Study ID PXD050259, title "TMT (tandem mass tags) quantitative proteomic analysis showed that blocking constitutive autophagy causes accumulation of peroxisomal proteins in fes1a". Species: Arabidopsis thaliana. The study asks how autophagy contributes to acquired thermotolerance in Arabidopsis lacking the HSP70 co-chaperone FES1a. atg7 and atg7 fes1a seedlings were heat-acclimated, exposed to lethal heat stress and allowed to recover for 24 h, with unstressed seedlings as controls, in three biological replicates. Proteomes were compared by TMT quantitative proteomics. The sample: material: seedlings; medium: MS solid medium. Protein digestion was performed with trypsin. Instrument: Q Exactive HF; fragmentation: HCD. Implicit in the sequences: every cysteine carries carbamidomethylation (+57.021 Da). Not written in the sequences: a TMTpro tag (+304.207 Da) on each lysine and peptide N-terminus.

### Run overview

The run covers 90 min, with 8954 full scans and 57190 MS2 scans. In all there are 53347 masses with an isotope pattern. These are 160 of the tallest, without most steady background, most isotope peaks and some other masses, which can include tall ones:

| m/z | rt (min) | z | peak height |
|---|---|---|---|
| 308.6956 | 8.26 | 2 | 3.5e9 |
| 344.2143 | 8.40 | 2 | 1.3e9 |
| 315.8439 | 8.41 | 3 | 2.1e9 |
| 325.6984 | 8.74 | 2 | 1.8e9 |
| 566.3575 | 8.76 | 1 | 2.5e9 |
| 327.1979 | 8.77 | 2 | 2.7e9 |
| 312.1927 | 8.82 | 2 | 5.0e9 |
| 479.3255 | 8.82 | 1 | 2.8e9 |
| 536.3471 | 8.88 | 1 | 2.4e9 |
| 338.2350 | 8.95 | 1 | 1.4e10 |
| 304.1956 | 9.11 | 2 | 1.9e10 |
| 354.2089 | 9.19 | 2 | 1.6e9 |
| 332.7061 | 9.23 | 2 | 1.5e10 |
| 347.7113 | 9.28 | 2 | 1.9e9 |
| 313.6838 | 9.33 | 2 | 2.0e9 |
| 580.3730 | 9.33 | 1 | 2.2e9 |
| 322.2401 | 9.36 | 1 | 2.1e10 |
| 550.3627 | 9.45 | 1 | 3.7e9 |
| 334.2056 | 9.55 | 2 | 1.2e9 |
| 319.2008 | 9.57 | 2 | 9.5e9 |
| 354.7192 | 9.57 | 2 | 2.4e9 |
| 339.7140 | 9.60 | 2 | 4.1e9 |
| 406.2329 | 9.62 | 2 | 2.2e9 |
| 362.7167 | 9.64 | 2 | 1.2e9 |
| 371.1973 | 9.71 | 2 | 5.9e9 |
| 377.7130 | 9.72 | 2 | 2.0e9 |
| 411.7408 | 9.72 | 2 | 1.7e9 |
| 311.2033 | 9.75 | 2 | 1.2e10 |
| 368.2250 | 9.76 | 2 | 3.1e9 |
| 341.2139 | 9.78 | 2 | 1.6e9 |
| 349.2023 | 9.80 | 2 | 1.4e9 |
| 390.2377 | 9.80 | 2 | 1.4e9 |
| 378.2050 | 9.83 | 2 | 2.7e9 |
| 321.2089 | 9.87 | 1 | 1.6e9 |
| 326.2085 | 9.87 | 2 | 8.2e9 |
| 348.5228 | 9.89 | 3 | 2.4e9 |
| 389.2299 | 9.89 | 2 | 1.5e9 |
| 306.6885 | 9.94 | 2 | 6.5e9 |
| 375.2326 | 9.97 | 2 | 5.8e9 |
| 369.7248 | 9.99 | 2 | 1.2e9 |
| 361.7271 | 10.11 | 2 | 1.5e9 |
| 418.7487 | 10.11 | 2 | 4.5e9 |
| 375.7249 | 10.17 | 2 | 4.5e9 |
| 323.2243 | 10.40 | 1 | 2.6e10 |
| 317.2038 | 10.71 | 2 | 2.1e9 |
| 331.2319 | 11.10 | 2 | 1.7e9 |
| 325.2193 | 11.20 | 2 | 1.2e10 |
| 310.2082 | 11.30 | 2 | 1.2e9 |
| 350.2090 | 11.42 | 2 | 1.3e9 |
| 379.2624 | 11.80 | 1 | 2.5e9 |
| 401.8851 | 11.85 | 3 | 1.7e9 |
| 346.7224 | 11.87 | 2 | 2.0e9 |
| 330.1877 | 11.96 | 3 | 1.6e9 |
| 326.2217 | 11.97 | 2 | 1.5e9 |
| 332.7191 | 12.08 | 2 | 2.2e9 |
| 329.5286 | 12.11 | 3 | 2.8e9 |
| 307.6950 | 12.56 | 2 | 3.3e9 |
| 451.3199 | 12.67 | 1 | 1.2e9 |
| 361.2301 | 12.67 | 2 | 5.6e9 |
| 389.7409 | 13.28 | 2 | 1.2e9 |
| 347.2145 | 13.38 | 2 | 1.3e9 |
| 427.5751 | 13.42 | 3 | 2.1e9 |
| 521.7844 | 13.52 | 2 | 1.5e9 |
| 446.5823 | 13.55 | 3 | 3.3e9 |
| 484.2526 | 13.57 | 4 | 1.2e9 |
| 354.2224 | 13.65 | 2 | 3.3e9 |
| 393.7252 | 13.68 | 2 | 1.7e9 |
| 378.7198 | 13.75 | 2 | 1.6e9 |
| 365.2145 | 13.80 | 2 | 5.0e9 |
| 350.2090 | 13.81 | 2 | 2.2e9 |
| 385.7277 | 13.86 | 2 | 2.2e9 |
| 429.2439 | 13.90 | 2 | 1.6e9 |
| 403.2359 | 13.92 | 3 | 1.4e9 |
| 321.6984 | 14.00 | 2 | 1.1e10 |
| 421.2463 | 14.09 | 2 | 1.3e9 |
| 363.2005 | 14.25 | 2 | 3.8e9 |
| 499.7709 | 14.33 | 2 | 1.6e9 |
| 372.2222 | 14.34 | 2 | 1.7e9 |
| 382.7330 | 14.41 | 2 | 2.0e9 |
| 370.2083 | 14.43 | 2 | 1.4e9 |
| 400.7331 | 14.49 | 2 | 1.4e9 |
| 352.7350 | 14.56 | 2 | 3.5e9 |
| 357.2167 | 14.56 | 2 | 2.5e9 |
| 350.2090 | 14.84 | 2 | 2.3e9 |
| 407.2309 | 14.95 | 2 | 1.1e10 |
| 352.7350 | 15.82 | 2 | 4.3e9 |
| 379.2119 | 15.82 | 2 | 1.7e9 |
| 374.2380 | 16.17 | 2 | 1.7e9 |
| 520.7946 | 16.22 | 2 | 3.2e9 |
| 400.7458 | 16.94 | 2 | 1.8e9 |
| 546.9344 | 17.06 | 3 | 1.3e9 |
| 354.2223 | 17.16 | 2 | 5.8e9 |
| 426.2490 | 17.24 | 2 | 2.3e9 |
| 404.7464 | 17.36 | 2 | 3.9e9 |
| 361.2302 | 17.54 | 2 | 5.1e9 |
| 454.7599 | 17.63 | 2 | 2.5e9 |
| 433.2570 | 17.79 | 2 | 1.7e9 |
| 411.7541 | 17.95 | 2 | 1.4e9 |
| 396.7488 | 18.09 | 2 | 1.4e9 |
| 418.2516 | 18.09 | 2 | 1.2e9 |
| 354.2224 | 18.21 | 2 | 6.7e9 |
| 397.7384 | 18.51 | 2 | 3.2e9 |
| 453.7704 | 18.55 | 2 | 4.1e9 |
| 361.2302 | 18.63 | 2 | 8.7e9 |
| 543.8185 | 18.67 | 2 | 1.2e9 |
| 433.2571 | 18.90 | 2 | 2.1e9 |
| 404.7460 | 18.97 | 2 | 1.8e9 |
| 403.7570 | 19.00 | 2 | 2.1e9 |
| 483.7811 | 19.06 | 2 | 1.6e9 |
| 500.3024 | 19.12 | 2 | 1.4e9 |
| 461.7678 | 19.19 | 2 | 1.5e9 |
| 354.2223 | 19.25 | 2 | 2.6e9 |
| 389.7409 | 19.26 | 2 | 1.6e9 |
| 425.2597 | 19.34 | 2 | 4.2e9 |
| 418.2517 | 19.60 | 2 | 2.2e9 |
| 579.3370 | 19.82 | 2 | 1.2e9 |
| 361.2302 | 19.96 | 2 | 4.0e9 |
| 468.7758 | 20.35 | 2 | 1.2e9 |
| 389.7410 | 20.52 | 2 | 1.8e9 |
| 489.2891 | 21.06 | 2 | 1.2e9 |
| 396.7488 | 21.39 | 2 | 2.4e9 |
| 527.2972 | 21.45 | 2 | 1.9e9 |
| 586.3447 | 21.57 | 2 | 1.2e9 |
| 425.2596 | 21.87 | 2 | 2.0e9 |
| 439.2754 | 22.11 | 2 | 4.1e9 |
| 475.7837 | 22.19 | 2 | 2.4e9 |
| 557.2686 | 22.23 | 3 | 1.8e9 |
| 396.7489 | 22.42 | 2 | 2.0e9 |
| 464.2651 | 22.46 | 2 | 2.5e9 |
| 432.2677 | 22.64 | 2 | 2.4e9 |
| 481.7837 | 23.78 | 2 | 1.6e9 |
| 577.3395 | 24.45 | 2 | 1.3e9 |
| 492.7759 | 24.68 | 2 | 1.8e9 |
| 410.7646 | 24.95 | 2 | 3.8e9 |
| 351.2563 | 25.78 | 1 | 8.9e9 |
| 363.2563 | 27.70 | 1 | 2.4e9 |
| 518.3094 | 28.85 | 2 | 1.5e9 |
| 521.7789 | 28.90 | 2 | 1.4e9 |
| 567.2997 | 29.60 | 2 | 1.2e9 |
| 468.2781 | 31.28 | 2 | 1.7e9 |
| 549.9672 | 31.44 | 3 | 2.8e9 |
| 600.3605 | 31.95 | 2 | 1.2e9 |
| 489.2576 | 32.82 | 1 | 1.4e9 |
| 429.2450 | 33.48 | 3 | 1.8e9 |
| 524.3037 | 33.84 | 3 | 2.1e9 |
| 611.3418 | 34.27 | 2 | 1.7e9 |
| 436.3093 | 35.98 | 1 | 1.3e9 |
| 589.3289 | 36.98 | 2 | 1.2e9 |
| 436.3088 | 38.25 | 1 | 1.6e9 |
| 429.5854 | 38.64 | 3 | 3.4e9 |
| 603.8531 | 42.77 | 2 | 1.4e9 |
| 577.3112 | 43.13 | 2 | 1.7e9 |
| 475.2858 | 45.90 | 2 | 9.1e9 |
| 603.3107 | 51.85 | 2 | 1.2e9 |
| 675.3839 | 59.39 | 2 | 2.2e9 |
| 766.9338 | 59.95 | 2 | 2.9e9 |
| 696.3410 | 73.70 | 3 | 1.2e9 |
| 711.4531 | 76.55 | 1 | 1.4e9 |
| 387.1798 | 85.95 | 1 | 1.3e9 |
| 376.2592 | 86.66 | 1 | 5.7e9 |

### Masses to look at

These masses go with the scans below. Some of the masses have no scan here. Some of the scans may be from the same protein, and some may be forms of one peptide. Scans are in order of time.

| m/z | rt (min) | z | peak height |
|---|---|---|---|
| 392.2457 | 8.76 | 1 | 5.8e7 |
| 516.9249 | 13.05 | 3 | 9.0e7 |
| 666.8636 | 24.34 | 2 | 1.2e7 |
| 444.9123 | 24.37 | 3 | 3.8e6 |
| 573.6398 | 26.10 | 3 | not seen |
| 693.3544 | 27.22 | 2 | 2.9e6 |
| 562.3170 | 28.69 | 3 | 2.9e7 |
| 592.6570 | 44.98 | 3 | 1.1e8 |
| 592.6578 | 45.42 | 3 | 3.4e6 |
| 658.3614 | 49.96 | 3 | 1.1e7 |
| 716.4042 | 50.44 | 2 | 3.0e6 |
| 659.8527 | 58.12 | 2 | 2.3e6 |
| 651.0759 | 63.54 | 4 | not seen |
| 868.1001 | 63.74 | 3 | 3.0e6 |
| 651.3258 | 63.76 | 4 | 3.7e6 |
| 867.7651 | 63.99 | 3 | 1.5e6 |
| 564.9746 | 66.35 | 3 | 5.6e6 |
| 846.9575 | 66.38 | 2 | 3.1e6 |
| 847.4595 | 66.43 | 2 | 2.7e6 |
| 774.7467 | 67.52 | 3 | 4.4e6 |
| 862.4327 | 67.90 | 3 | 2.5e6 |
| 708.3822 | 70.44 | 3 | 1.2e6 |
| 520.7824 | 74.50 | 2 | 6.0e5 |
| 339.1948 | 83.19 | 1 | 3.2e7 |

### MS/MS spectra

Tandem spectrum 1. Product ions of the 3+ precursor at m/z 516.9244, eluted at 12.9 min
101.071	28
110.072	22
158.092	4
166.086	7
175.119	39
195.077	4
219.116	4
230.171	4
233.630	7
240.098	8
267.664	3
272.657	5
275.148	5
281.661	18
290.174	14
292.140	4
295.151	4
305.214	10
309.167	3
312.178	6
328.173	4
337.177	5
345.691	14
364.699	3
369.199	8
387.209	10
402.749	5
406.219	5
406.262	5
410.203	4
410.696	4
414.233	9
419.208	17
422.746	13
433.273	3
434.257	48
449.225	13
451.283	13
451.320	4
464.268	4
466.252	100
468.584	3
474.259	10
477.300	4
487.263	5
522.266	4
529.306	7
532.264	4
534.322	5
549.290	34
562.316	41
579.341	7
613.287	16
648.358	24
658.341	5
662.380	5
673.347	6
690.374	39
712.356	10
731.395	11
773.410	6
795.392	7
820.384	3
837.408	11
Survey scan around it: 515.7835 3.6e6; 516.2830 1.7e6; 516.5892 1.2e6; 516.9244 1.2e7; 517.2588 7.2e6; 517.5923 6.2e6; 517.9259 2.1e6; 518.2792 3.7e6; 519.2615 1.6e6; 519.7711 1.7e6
What it could be:
* EQQM(+15.99)VM(+15.99)PGHR | 99%
Fragment ions: 101.071 immonium Q | 110.072 immonium H | 158.092 y1-NH3 | 175.119 y1 | 233.630 y4²⁺ | 292.140 int. PGH | 295.151 y2-NH3 | 305.214 tag ion | 312.178 y2 | 369.199 y3 | 406.262 a1 | 434.257 b1 | 449.225 y4-NH3 | 466.252 y4 | 534.322 a2 | 549.290 y5-CH4SO | 562.316 b2 | 613.287 y5 | 648.358 y6-CH4SO | 662.380 a3 | 673.347 b3-NH3 | 690.374 b3 | 712.356 y6 | 773.410 b4-CH4SO | 795.392 y7-CH4SO | 820.384 b4-NH3 | 837.408 b4

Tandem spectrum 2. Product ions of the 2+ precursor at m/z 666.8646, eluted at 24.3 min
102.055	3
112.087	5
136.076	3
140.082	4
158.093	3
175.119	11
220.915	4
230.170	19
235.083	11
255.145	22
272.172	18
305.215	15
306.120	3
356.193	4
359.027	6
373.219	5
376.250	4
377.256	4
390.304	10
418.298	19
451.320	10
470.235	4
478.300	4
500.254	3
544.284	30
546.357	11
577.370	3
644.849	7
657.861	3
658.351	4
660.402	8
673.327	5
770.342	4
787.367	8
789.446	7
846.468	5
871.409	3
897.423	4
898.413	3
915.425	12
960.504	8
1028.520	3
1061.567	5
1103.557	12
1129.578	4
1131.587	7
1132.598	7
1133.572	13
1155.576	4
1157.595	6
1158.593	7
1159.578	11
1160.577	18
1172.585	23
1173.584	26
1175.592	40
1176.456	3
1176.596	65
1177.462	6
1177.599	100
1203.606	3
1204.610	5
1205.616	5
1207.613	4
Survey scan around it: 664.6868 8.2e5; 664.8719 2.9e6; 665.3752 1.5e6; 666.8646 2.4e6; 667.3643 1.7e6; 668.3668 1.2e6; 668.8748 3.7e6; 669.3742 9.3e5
What it could be:
* LQNEGNTPR | 99%
Fragment ions: 102.055 immonium E | 112.087 immonium R-NH3 | 158.093 y1-NH3 | 175.119 y1 | 255.145 y2-NH3 | 272.172 y2 | 305.215 tag ion | 356.193 y3-NH3 | 373.219 y3 | 390.304 a1 | 418.298 b1 | 470.235 y4-NH3 | 544.284 y5 | 546.357 b2 | 657.861 p-H2O²⁺ | 658.351 p-NH3²⁺ | 660.402 b3 | 673.327 y6 | 770.342 y7-NH3 | 787.367 y7 | 789.446 b4 | 846.468 b5 | 897.423 y8-H2O | 898.413 y8-NH3 | 915.425 y8 | 960.504 b6 | 1061.567 b7 | 1158.593 b8

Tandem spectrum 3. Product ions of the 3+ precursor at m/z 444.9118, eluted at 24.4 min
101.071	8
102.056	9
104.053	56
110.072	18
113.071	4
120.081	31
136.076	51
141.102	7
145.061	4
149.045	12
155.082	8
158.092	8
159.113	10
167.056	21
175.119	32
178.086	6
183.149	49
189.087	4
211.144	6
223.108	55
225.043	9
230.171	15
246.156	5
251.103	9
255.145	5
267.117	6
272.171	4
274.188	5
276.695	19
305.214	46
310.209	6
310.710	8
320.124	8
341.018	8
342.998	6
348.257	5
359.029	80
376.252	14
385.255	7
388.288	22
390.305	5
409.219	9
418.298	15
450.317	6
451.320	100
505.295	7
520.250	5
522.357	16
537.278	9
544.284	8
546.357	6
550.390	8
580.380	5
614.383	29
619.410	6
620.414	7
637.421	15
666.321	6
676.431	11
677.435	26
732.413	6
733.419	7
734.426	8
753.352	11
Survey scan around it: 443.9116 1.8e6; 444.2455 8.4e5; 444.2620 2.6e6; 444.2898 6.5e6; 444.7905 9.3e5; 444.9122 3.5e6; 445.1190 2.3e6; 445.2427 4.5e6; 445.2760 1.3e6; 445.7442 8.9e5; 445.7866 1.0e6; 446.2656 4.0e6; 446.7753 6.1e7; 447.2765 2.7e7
Same neutral mass as scan 2, in a different charge state and at about the same time. Recurring here: scan 2's b1, b2, y1, y2 and y5.
What it could be:
* LQNEGNTPR | 90%
Fragment ions: 101.071 immonium Q | 102.056 immonium E | 158.092 y1-NH3 | 175.119 y1 | 255.145 y2-NH3 | 272.171 y2 | 305.214 tag ion | 390.305 a1 | 418.298 b1 | 544.284 y5 | 546.357 b2

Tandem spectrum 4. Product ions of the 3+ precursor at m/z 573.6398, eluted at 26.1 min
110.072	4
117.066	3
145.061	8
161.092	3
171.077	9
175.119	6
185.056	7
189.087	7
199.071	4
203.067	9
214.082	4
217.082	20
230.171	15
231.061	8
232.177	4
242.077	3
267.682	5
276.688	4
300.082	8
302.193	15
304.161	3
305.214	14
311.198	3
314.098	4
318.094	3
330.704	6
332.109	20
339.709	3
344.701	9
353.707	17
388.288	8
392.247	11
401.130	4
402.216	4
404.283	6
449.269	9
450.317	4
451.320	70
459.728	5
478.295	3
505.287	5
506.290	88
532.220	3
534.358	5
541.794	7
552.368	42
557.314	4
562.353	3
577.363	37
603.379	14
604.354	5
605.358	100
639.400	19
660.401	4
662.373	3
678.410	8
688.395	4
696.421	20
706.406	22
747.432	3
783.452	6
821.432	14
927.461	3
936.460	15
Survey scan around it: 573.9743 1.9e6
What it could be:
* SGGVTDDSGSTK | 99%
Fragment ions: 117.066 int. SG-CO | 145.061 int. SG | 161.092 int. ST-CO | 171.077 int. ST-H2O | 185.056 int. DS-H2O | 189.087 int. ST | 199.071 int. TD-H2O | 203.067 int. DS | 217.082 int. TD | 231.061 int. DD | 267.682 y2-H2O²⁺ | 276.688 y2²⁺ | 300.082 int. DDS-H2O | 305.214 tag ion | 311.198 y3-H2O²⁺ | 314.098 int. TDD-H2O | 318.094 int. DDS | 332.109 int. TDD | 339.709 y4-H2O²⁺ | 392.247 b1 | 449.269 b2 | 451.320 y1 | 478.295 a3 | 506.290 b3 | 534.358 y2-H2O | 552.368 y2 | 577.363 a4 | 605.358 b4 | 639.400 y3 | 678.410 y4-H2O | 688.395 b5-H2O | 696.421 y4 | 706.406 b5 | 783.452 y5 | 821.432 b6 | 936.460 b7

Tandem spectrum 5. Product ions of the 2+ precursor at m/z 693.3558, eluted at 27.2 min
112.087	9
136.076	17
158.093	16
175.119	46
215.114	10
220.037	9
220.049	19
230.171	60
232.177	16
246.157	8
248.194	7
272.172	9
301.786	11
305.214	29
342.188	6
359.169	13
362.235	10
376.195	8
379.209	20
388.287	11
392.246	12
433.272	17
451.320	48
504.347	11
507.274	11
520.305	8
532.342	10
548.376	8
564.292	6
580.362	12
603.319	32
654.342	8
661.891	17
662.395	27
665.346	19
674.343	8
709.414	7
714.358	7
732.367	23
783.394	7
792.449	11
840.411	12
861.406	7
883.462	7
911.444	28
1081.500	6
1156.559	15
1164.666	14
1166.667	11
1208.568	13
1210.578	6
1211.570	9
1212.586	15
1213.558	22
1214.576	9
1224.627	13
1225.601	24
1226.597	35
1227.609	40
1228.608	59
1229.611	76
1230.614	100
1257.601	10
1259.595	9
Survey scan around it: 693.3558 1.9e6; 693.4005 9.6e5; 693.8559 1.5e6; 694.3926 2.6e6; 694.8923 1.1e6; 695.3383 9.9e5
What it could be:
* GYEEGAVGSGR | 99%
Fragment ions: 112.087 immonium R-NH3 | 136.076 immonium Y | 158.093 y1-NH3 | 175.119 y1 | 215.114 y2-NH3 | 305.214 tag ion | 359.169 y4-NH3 | 362.235 b1 | 376.195 y4 | 603.319 y7 | 654.342 b3 | 714.358 y8-H2O | 732.367 y8 | 783.394 b4 | 840.411 b5 | 861.406 y9 | 911.444 b6 | 1211.570 b10

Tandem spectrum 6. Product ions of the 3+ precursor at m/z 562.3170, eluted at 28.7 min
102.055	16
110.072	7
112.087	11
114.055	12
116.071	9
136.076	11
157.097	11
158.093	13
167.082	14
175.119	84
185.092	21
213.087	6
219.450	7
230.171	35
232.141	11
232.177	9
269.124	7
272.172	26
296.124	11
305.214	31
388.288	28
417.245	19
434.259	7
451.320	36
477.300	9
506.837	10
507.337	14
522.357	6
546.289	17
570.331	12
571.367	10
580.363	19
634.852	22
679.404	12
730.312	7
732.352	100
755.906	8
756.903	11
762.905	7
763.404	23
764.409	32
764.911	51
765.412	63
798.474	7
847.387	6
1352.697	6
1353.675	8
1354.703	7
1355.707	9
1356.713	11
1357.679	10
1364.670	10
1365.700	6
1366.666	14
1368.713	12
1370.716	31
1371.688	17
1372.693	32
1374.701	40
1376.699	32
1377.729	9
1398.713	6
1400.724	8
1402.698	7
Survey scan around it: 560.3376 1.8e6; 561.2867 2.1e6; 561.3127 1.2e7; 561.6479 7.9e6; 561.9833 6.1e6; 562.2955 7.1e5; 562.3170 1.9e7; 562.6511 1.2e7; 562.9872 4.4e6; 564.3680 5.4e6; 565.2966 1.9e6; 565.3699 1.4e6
What it could be:
* TKDGEELER | 99%
Fragment ions: 102.055 immonium E | 112.087 immonium R-NH3 | 158.093 y1-NH3 | 175.119 y1 | 305.214 tag ion | 417.245 y3 | 477.300 b3²⁺ | 546.289 y4 | 570.331 b5²⁺ | 634.852 b6²⁺ | 732.352 y6 | 847.387 y7

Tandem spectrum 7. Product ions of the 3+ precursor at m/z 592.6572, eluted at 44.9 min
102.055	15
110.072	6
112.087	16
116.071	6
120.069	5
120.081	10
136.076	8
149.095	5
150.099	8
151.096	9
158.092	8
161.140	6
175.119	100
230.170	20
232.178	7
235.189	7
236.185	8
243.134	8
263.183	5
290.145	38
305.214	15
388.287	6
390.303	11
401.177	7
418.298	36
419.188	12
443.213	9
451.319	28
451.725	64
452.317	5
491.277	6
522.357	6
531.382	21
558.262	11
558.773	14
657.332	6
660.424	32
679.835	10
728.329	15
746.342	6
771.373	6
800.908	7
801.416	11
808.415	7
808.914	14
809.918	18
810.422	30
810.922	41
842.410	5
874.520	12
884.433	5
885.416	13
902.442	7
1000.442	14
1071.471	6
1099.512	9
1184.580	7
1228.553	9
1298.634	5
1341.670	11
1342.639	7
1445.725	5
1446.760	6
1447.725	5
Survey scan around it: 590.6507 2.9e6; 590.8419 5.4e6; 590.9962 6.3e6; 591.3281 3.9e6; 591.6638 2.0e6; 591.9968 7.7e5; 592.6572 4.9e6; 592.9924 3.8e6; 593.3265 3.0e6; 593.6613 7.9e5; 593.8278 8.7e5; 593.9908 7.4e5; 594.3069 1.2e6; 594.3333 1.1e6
What it could be:
* IIEVDNNVREDR | 99%
Fragment ions: 102.055 immonium E | 112.087 immonium R-NH3 | 158.092 y1-NH3 | 175.119 y1 | 243.134 int. IE | 290.145 y2 | 305.214 tag ion | 390.303 a1 | 401.177 y3-H2O | 418.298 b1 | 419.188 y3 | 443.213 y7-NH3²⁺ | 451.725 y7²⁺ | 531.382 b2 | 558.262 y4-NH3 | 558.773 y9²⁺ | 657.332 y5-NH3 | 660.424 b3 | 679.835 y11²⁺ | 771.373 y6-NH3 | 874.520 b5 | 884.433 y7-H2O | 885.416 y7-NH3 | 902.442 y7 | 1000.442 y8-NH3 | 1099.512 y9-NH3 | 1228.553 y10-NH3

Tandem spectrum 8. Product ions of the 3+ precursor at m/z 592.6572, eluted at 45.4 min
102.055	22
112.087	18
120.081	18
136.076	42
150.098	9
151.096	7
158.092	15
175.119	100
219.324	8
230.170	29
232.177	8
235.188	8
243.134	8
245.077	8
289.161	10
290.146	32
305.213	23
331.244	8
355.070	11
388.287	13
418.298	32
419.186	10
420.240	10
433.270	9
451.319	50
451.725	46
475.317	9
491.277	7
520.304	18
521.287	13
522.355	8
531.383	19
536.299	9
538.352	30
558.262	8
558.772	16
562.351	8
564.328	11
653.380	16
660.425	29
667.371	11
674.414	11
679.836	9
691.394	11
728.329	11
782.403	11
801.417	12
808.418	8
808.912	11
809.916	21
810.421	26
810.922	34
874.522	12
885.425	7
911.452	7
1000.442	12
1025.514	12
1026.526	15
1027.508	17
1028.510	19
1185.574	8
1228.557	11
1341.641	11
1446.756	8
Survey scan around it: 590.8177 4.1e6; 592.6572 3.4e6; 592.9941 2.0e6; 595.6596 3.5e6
Same precursor as scan 7. Shared peaks include that scan's b3, b5, y1, y2, y3, y7²⁺, y9²⁺ and y11²⁺.
What it could be:
* IIEVDNNVREDR | 99%
Fragment ions: 102.055 immonium E | 112.087 immonium R-NH3 | 158.092 y1-NH3 | 175.119 y1 | 290.146 y2 | 305.213 tag ion | 418.298 b1 | 419.186 y3 | 451.725 y7²⁺ | 531.383 b2 | 558.262 y4-NH3 | 558.772 y9²⁺ | 660.425 b3 | 679.836 y11²⁺ | 874.522 b5 | 885.425 y7-NH3 | 1000.442 y8-NH3 | 1228.557 y10-NH3 | 1341.641 y11-NH3

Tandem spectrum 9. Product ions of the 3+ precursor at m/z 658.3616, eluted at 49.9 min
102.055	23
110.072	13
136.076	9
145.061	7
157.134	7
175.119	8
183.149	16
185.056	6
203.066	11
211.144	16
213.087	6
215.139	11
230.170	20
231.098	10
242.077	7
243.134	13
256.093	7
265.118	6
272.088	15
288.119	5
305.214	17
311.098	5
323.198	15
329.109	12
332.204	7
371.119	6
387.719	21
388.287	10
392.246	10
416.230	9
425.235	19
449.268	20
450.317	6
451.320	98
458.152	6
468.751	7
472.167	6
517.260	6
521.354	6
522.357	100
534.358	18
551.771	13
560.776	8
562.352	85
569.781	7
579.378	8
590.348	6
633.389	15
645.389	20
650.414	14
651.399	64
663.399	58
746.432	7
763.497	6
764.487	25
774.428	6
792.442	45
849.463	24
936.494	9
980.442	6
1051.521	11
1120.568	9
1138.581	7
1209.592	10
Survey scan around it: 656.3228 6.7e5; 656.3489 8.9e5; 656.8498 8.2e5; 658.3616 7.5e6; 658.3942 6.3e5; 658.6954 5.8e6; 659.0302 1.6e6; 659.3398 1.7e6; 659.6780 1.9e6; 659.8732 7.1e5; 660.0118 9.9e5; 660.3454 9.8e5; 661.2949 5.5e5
What it could be:
* SGITEGSDSALEAK | 99%
Fragment ions: 102.055 immonium E | 145.061 int. GS | 185.056 int. SD-H2O | 203.066 int. SD | 213.087 int. TE-H2O | 215.139 int. IT | 231.098 int. TE | 243.134 int. LE | 288.119 int. TEG | 305.214 tag ion | 392.246 b1 | 449.268 b2 | 451.320 y1 | 522.357 y2 | 534.358 a3 | 562.352 b3 | 633.389 y3-H2O | 645.389 b4-H2O | 651.399 y3 | 663.399 b4 | 764.487 y4 | 774.428 b5-H2O | 792.442 b5 | 849.463 b6 | 936.494 b7 | 1051.521 b8 | 1209.592 b10

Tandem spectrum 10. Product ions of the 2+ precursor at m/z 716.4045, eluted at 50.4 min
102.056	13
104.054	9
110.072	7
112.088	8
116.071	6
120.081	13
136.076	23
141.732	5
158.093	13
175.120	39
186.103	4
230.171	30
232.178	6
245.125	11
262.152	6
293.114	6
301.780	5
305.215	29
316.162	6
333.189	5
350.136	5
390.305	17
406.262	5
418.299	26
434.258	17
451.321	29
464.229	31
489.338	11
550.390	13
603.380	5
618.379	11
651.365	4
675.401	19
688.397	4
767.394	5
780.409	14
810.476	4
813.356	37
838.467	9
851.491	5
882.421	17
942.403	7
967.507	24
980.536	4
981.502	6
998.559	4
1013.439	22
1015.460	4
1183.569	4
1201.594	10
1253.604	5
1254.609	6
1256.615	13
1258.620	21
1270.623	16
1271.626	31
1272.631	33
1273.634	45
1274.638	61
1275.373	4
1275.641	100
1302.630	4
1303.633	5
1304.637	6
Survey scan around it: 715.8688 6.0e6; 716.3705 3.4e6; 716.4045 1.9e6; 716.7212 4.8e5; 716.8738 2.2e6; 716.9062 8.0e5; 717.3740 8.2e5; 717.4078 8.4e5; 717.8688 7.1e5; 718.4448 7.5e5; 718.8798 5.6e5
What it could be:
* EFGEDVK | 90%
Fragment ions: 102.056 immonium E | 120.081 immonium F | 305.215 tag ion | 406.262 a1 | 434.258 b1 | 451.321 y1 | 550.390 y2 | 767.394 b4 | 851.491 y5 | 882.421 b5 | 980.536 y6-H2O | 981.502 b6 | 998.559 y6

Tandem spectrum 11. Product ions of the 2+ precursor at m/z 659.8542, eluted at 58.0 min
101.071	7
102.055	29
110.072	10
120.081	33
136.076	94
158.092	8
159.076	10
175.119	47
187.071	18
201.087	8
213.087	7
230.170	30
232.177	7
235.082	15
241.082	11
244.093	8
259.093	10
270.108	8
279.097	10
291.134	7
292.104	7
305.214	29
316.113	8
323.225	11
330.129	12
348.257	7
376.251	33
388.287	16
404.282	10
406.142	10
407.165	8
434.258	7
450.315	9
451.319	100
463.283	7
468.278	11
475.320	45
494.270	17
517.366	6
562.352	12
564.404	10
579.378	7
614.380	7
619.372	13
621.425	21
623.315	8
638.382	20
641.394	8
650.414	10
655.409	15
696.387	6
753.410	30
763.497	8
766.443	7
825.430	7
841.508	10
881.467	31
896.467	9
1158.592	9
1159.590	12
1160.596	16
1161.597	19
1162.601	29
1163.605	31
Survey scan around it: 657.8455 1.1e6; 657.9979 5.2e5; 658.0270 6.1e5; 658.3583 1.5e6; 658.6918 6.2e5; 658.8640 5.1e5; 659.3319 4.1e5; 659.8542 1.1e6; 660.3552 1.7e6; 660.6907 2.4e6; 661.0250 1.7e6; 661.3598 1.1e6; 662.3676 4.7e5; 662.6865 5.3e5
What it could be:
* YVEEAFTR | 99%
Fragment ions: 102.055 immonium E | 120.081 immonium F | 136.076 immonium Y | 158.092 y1-NH3 | 175.119 y1 | 305.214 tag ion | 330.129 int. EEA | 468.278 b1 | 494.270 y4 | 623.315 y5 | 696.387 b3 | 825.430 b4 | 896.467 b5

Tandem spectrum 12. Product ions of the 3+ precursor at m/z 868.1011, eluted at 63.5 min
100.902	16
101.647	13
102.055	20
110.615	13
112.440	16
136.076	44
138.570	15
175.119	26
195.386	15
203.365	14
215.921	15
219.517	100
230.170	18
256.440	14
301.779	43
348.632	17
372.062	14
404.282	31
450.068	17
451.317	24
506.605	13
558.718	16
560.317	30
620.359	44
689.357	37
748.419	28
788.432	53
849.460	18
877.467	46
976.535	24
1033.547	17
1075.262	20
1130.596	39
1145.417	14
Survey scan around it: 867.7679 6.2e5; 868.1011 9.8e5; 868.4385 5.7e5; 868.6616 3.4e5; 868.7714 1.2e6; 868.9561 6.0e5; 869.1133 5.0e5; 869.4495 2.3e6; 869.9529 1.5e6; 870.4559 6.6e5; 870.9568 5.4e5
What it could be:
* VSEQEVGM(+15.99)YQNEVVESQGIR via the M+1 peak | 98%
Fragment ions: 102.055 immonium E | 136.076 immonium Y | 175.119 y1 | 404.282 b1 | 560.317 y5 | 620.359 b3 | 689.357 y6 | 748.419 b4 | 788.432 y7 | 877.467 b5 | 976.535 b6 | 1033.547 b7 | 1130.596 y10

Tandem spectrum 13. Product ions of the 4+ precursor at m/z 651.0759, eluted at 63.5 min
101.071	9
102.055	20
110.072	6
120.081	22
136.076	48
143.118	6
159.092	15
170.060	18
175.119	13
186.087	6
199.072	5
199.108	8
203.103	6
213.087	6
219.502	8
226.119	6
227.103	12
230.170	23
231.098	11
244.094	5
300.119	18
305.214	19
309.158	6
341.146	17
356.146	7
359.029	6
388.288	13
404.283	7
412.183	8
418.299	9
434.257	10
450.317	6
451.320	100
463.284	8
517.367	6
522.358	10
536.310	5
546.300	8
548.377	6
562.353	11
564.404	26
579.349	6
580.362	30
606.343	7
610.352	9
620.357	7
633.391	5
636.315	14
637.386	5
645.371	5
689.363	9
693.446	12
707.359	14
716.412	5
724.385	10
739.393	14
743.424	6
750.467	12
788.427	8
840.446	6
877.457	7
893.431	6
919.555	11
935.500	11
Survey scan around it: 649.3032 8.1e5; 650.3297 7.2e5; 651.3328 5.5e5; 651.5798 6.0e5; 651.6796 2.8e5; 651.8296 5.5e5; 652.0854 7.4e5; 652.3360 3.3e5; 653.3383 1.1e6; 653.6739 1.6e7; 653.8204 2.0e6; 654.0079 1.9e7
What it could be:
* VSEQEVGM(+15.99)YQNEVVESQGIR | 90%
Fragment ions: 101.071 immonium Q | 102.055 immonium E | 136.076 immonium Y | 175.119 y1 | 305.214 tag ion | 404.283 b1 | 620.357 b3 | 689.363 y6 | 788.427 y7 | 877.457 b5

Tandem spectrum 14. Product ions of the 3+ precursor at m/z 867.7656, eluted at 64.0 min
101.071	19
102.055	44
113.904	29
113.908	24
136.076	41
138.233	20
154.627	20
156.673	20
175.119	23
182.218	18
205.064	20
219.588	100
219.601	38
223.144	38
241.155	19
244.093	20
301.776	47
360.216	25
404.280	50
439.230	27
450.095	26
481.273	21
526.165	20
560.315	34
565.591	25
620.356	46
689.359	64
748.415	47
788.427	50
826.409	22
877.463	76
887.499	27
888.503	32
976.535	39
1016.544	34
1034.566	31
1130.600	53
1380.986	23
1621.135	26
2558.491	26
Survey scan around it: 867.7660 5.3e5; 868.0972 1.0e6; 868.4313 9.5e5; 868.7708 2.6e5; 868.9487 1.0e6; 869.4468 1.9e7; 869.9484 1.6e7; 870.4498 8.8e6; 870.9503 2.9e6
Same neutral mass as scan 13, in a different charge state and at about the same time. Recurring here: that scan's b1, b3, b5, y1, y6 and y7.
What it could be:
* VSEQEVGM(+15.99)YQNEVVESQGIR | 99%
Fragment ions: 101.071 immonium Q | 102.055 immonium E | 136.076 immonium Y | 175.119 y1 | 205.064 int. GM(+15.99) | 244.093 int. NE | 404.280 b1 | 560.315 y5 | 620.356 b3 | 689.359 y6 | 748.415 b4 | 788.427 y7 | 877.463 b5 | 887.499 y8 | 976.535 b6 | 1016.544 y9 | 1130.600 y10

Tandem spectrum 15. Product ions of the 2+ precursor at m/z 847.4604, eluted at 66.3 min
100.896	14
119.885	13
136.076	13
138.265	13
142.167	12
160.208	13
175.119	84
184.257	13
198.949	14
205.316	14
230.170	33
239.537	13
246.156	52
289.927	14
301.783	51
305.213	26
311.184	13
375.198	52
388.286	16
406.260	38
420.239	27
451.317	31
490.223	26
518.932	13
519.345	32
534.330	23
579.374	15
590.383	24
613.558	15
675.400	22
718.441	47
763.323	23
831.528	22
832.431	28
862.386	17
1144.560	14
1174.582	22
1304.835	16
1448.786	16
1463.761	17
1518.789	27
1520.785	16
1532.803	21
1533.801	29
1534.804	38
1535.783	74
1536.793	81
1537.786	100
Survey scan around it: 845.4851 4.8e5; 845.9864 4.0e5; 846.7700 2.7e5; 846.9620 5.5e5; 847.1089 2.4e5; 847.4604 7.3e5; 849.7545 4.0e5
What it could be:
* TLAQIVGSEDEAR via the M+1 peak | 99%
Fragment ions: 175.119 y1 | 246.156 y2 | 305.213 tag ion | 375.198 y3 | 406.260 b1 | 490.223 y4 | 519.345 b2 | 590.383 b3 | 718.441 b4 | 763.323 y7 | 831.528 b5 | 862.386 y8 | 1174.582 y11 | 1518.789 b12

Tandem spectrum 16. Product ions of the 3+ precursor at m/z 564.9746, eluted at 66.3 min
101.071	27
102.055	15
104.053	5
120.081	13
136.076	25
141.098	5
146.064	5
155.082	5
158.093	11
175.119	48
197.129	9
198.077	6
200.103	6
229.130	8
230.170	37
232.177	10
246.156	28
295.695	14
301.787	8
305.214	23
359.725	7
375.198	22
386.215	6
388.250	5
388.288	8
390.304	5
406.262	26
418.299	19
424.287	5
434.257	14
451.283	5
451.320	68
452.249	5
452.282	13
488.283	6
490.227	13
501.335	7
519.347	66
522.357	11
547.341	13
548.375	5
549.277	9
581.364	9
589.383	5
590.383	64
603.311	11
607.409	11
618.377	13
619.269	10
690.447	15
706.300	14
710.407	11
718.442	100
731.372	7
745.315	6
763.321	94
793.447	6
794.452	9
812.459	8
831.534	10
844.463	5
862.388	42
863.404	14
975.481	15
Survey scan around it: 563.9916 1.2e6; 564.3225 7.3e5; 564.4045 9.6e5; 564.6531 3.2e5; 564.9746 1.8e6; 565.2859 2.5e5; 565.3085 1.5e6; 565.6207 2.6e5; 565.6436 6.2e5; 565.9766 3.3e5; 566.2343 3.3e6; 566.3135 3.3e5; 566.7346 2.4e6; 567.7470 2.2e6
What it could be:
* TLAQIVGSEDEAR | 99%
Fragment ions: 101.071 immonium Q | 102.055 immonium E | 158.093 y1-NH3 | 175.119 y1 | 200.103 int. AQ | 229.130 y2-NH3 | 246.156 y2 | 305.214 tag ion | 375.198 y3 | 406.262 b1 | 490.227 y4 | 501.335 b2-H2O | 519.347 b2 | 590.383 b3 | 619.269 y5 | 690.447 a4 | 706.300 y6 | 718.442 b4 | 745.315 y7-H2O | 763.321 y7 | 831.534 b5 | 862.388 y8 | 975.481 y9

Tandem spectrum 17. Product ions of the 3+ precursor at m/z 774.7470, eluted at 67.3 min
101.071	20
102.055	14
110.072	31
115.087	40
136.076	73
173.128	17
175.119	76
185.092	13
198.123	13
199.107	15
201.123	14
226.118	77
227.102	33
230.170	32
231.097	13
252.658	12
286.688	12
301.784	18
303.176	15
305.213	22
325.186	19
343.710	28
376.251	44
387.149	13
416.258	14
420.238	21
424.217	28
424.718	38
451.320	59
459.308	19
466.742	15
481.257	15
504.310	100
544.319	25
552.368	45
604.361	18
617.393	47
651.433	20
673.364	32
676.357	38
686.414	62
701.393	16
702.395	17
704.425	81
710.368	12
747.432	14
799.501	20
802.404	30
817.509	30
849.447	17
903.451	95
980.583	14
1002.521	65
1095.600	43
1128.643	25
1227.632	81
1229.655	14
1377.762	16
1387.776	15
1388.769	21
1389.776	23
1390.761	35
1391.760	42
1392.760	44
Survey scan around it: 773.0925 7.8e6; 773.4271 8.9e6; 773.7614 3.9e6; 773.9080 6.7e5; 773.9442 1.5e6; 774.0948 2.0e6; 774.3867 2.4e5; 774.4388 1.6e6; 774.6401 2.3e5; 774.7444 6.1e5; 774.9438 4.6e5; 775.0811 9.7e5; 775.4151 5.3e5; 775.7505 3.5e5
What it could be:
* AQISIYDPQVTEEQIQR | 99%
Fragment ions: 101.071 immonium Q | 102.055 immonium E | 136.076 immonium Y | 173.128 int. IS-CO | 175.119 y1 | 198.123 int. PQ-CO | 201.123 int. IS | 226.118 int. PQ | 231.097 int. TE | 303.176 y2 | 305.213 tag ion | 325.186 int. PQV | 376.251 b1 | 387.149 int. EEQ | 416.258 y3 | 504.310 b2 | 544.319 y4 | 617.393 b3 | 673.364 y5 | 686.414 b4-H2O | 704.425 b4 | 799.501 b5-H2O | 802.404 y6 | 817.509 b5 | 903.451 y7 | 1002.521 y8 | 1095.600 b7 | 1227.632 y10

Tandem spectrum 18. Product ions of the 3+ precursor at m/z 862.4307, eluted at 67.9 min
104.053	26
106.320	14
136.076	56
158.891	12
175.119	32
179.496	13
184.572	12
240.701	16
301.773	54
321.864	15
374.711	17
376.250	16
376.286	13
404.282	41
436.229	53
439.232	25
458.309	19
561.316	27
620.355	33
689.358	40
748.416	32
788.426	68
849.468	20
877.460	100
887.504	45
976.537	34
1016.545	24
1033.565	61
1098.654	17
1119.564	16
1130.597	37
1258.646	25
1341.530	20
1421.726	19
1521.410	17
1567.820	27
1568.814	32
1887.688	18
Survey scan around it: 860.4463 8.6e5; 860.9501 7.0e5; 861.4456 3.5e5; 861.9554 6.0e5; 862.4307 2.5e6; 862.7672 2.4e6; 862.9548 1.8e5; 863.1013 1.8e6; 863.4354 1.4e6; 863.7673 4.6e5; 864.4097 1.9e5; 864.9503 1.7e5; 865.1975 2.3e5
Relative to scan 13, this peptide measures about 16.00 Da lighter. Recurring here: scan 13's b1, b3, b5, y1, y6 and y7.
What it could be:
* VSEQEVGMYQNEVVESQGIR | 99%
Fragment ions: 104.053 immonium M | 136.076 immonium Y | 175.119 y1 | 376.286 a1 | 404.282 b1 | 620.355 b3 | 689.358 y6 | 748.416 b4 | 788.426 y7 | 849.468 a5 | 877.460 b5 | 887.504 y8 | 976.537 b6 | 1016.545 y9 | 1033.565 b7 | 1130.597 y10 | 1258.646 y11 | 1421.726 y12

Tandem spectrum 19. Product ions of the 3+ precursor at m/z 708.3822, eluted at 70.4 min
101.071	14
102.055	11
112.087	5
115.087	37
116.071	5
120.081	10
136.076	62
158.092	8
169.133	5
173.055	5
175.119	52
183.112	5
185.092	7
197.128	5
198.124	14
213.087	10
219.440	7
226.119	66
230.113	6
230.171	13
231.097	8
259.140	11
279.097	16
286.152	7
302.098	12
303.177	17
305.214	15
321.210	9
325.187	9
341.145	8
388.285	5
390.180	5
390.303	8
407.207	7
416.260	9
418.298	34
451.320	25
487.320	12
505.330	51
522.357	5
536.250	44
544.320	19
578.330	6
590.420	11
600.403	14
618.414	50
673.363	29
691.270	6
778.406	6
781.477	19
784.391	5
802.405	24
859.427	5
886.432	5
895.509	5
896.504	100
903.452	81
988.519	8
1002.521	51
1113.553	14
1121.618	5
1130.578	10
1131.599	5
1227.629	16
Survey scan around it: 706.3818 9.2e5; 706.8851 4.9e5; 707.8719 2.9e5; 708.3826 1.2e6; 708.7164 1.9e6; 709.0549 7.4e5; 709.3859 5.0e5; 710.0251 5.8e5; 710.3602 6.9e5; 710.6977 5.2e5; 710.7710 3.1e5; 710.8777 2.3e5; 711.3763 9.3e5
What it could be:
* LSIYDPQVTEEQIQR | 50%
* ISIYDPQVTEEQIQR | 50%
The sequence fits with Ile and with Leu.
Fragment ions, assuming the first: 101.071 immonium Q | 102.055 immonium E | 112.087 immonium R-NH3 | 136.076 immonium Y | 158.092 y1-NH3 | 175.119 y1 | 185.092 int. DP-CO | 198.124 int. PQ-CO | 213.087 int. DP | 226.119 int. PQ | 231.097 int. TE | 279.097 int. YD | 286.152 y2-NH3 | 303.177 y2 | 305.214 tag ion | 325.187 int. PQV | 341.145 int. DPQ | 390.303 a1 | 416.260 y3 | 418.298 b1 | 487.320 b2-H2O | 505.330 b2 | 544.320 y4 | 590.420 a3 | 600.403 b3-H2O | 618.414 b3 | 673.363 y5 | 781.477 b4 | 784.391 y6-H2O | 802.405 y6 | 886.432 y7-NH3 | 896.504 b5 | 903.452 y7 | 1002.521 y8 | 1113.553 y9-NH3 | 1121.618 b7 | 1130.578 y9 | 1227.629 y10

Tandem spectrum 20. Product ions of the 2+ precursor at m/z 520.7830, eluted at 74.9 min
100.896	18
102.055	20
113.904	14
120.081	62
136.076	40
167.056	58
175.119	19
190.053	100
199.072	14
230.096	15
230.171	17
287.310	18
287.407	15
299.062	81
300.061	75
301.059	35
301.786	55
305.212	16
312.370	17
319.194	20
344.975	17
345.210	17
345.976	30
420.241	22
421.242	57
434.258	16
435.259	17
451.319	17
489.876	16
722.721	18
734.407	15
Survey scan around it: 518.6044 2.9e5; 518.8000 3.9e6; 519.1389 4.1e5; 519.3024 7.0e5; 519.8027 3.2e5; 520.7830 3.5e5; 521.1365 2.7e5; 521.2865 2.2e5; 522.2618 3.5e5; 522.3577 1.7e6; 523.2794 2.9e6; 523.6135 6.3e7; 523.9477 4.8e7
What it could be: unidentified

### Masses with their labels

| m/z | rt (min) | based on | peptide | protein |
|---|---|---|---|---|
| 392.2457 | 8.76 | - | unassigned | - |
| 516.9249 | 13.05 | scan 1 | EQQM(+15.99)VM(+15.99)PGHR | Translocon Sec61/SecY plug domain-containing protein (A0A654EF34) |
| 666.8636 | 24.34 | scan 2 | LQNEGNTPR | indole-3-glycerol-phosphate synthase (A0A7G2FGM4) |
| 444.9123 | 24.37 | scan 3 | LQNEGNTPR | indole-3-glycerol-phosphate synthase (A0A7G2FGM4) |
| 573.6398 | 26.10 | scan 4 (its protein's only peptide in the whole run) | SGGVTDDSGSTK | FLA9 (rests on one peptide) |
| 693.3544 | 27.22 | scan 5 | GYEEGAVGSGR | OEP80 |
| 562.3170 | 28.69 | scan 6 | TKDGEELER | OEP80 |
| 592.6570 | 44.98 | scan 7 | IIEVDNNVREDR | Translocon Sec61/SecY plug domain-containing protein (A0A654EF34) |
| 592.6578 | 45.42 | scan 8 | IIEVDNNVREDR | Translocon Sec61/SecY plug domain-containing protein (A0A654EF34) |
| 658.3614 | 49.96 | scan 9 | SGITEGSDSALEAK | indole-3-glycerol-phosphate synthase (A0A7G2FGM4) |
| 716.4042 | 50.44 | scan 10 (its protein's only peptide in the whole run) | EFGEDVK | BGLU7 (or a close relative) (rests on one peptide) |
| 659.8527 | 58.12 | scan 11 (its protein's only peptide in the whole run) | YVEEAFTR | NPC3 (rests on one peptide) |
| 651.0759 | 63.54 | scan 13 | VSEQEVGM(+15.99)YQNEVVESQGIR | indole-3-glycerol-phosphate synthase (A0A7G2FGM4) |
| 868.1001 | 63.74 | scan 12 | VSEQEVGM(+15.99)YQNEVVESQGIR via the M+1 peak | indole-3-glycerol-phosphate synthase (A0A7G2FGM4) |
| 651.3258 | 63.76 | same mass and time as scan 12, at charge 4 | VSEQEVGM(+15.99)YQNEVVESQGIR via the M+1 peak | indole-3-glycerol-phosphate synthase (A0A7G2FGM4) |
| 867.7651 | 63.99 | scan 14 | VSEQEVGM(+15.99)YQNEVVESQGIR | indole-3-glycerol-phosphate synthase (A0A7G2FGM4) |
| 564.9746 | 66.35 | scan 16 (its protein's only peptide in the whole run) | TLAQIVGSEDEAR | MORF8 (rests on one peptide) |
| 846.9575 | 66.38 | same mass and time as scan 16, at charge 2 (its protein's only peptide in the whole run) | TLAQIVGSEDEAR | MORF8 (rests on one peptide) |
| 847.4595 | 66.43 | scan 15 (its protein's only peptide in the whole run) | TLAQIVGSEDEAR via the M+1 peak | MORF8 (rests on one peptide) |
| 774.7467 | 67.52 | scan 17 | AQISIYDPQVTEEQIQR | UGD4 |
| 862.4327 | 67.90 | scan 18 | VSEQEVGMYQNEVVESQGIR | indole-3-glycerol-phosphate synthase (A0A7G2FGM4) |
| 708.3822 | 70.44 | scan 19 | LSIYDPQVTEEQIQR (I or L uncertain) | UGD4 (or a close relative) |
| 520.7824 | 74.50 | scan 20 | unassigned | - |
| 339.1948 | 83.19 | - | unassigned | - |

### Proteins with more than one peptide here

- Scans 1, 7 and 8: 2 peptides of Translocon Sec61/SecY plug domain-containing protein (AN1_LOCUS2975, A0A654EF34). These scans cover residues 101-112 and 397-406 of its 475 residues.
- Scans 2, 3, 9, 12, 13, 14 and 18: 3 peptides of indole-3-glycerol-phosphate synthase (AT9943_LOCUS21613, A0A7G2FGM4). These scans cover residues 148-181 and 202-210 of its 482 residues.
- Scans 5 and 6: 2 peptides of Outer envelope protein 80, chloroplastic (OEP80, Q9C5J8). These scans cover residues 171-179 and 635-645 of its 732 residues.
- Scans 17 and 19: 2 peptides of UDP-glucose 6-dehydrogenase 4 (UGD4, Q9FM01). These scans cover residues 358-374 of its 480 residues. 1 of the peptides could also come from a close relative.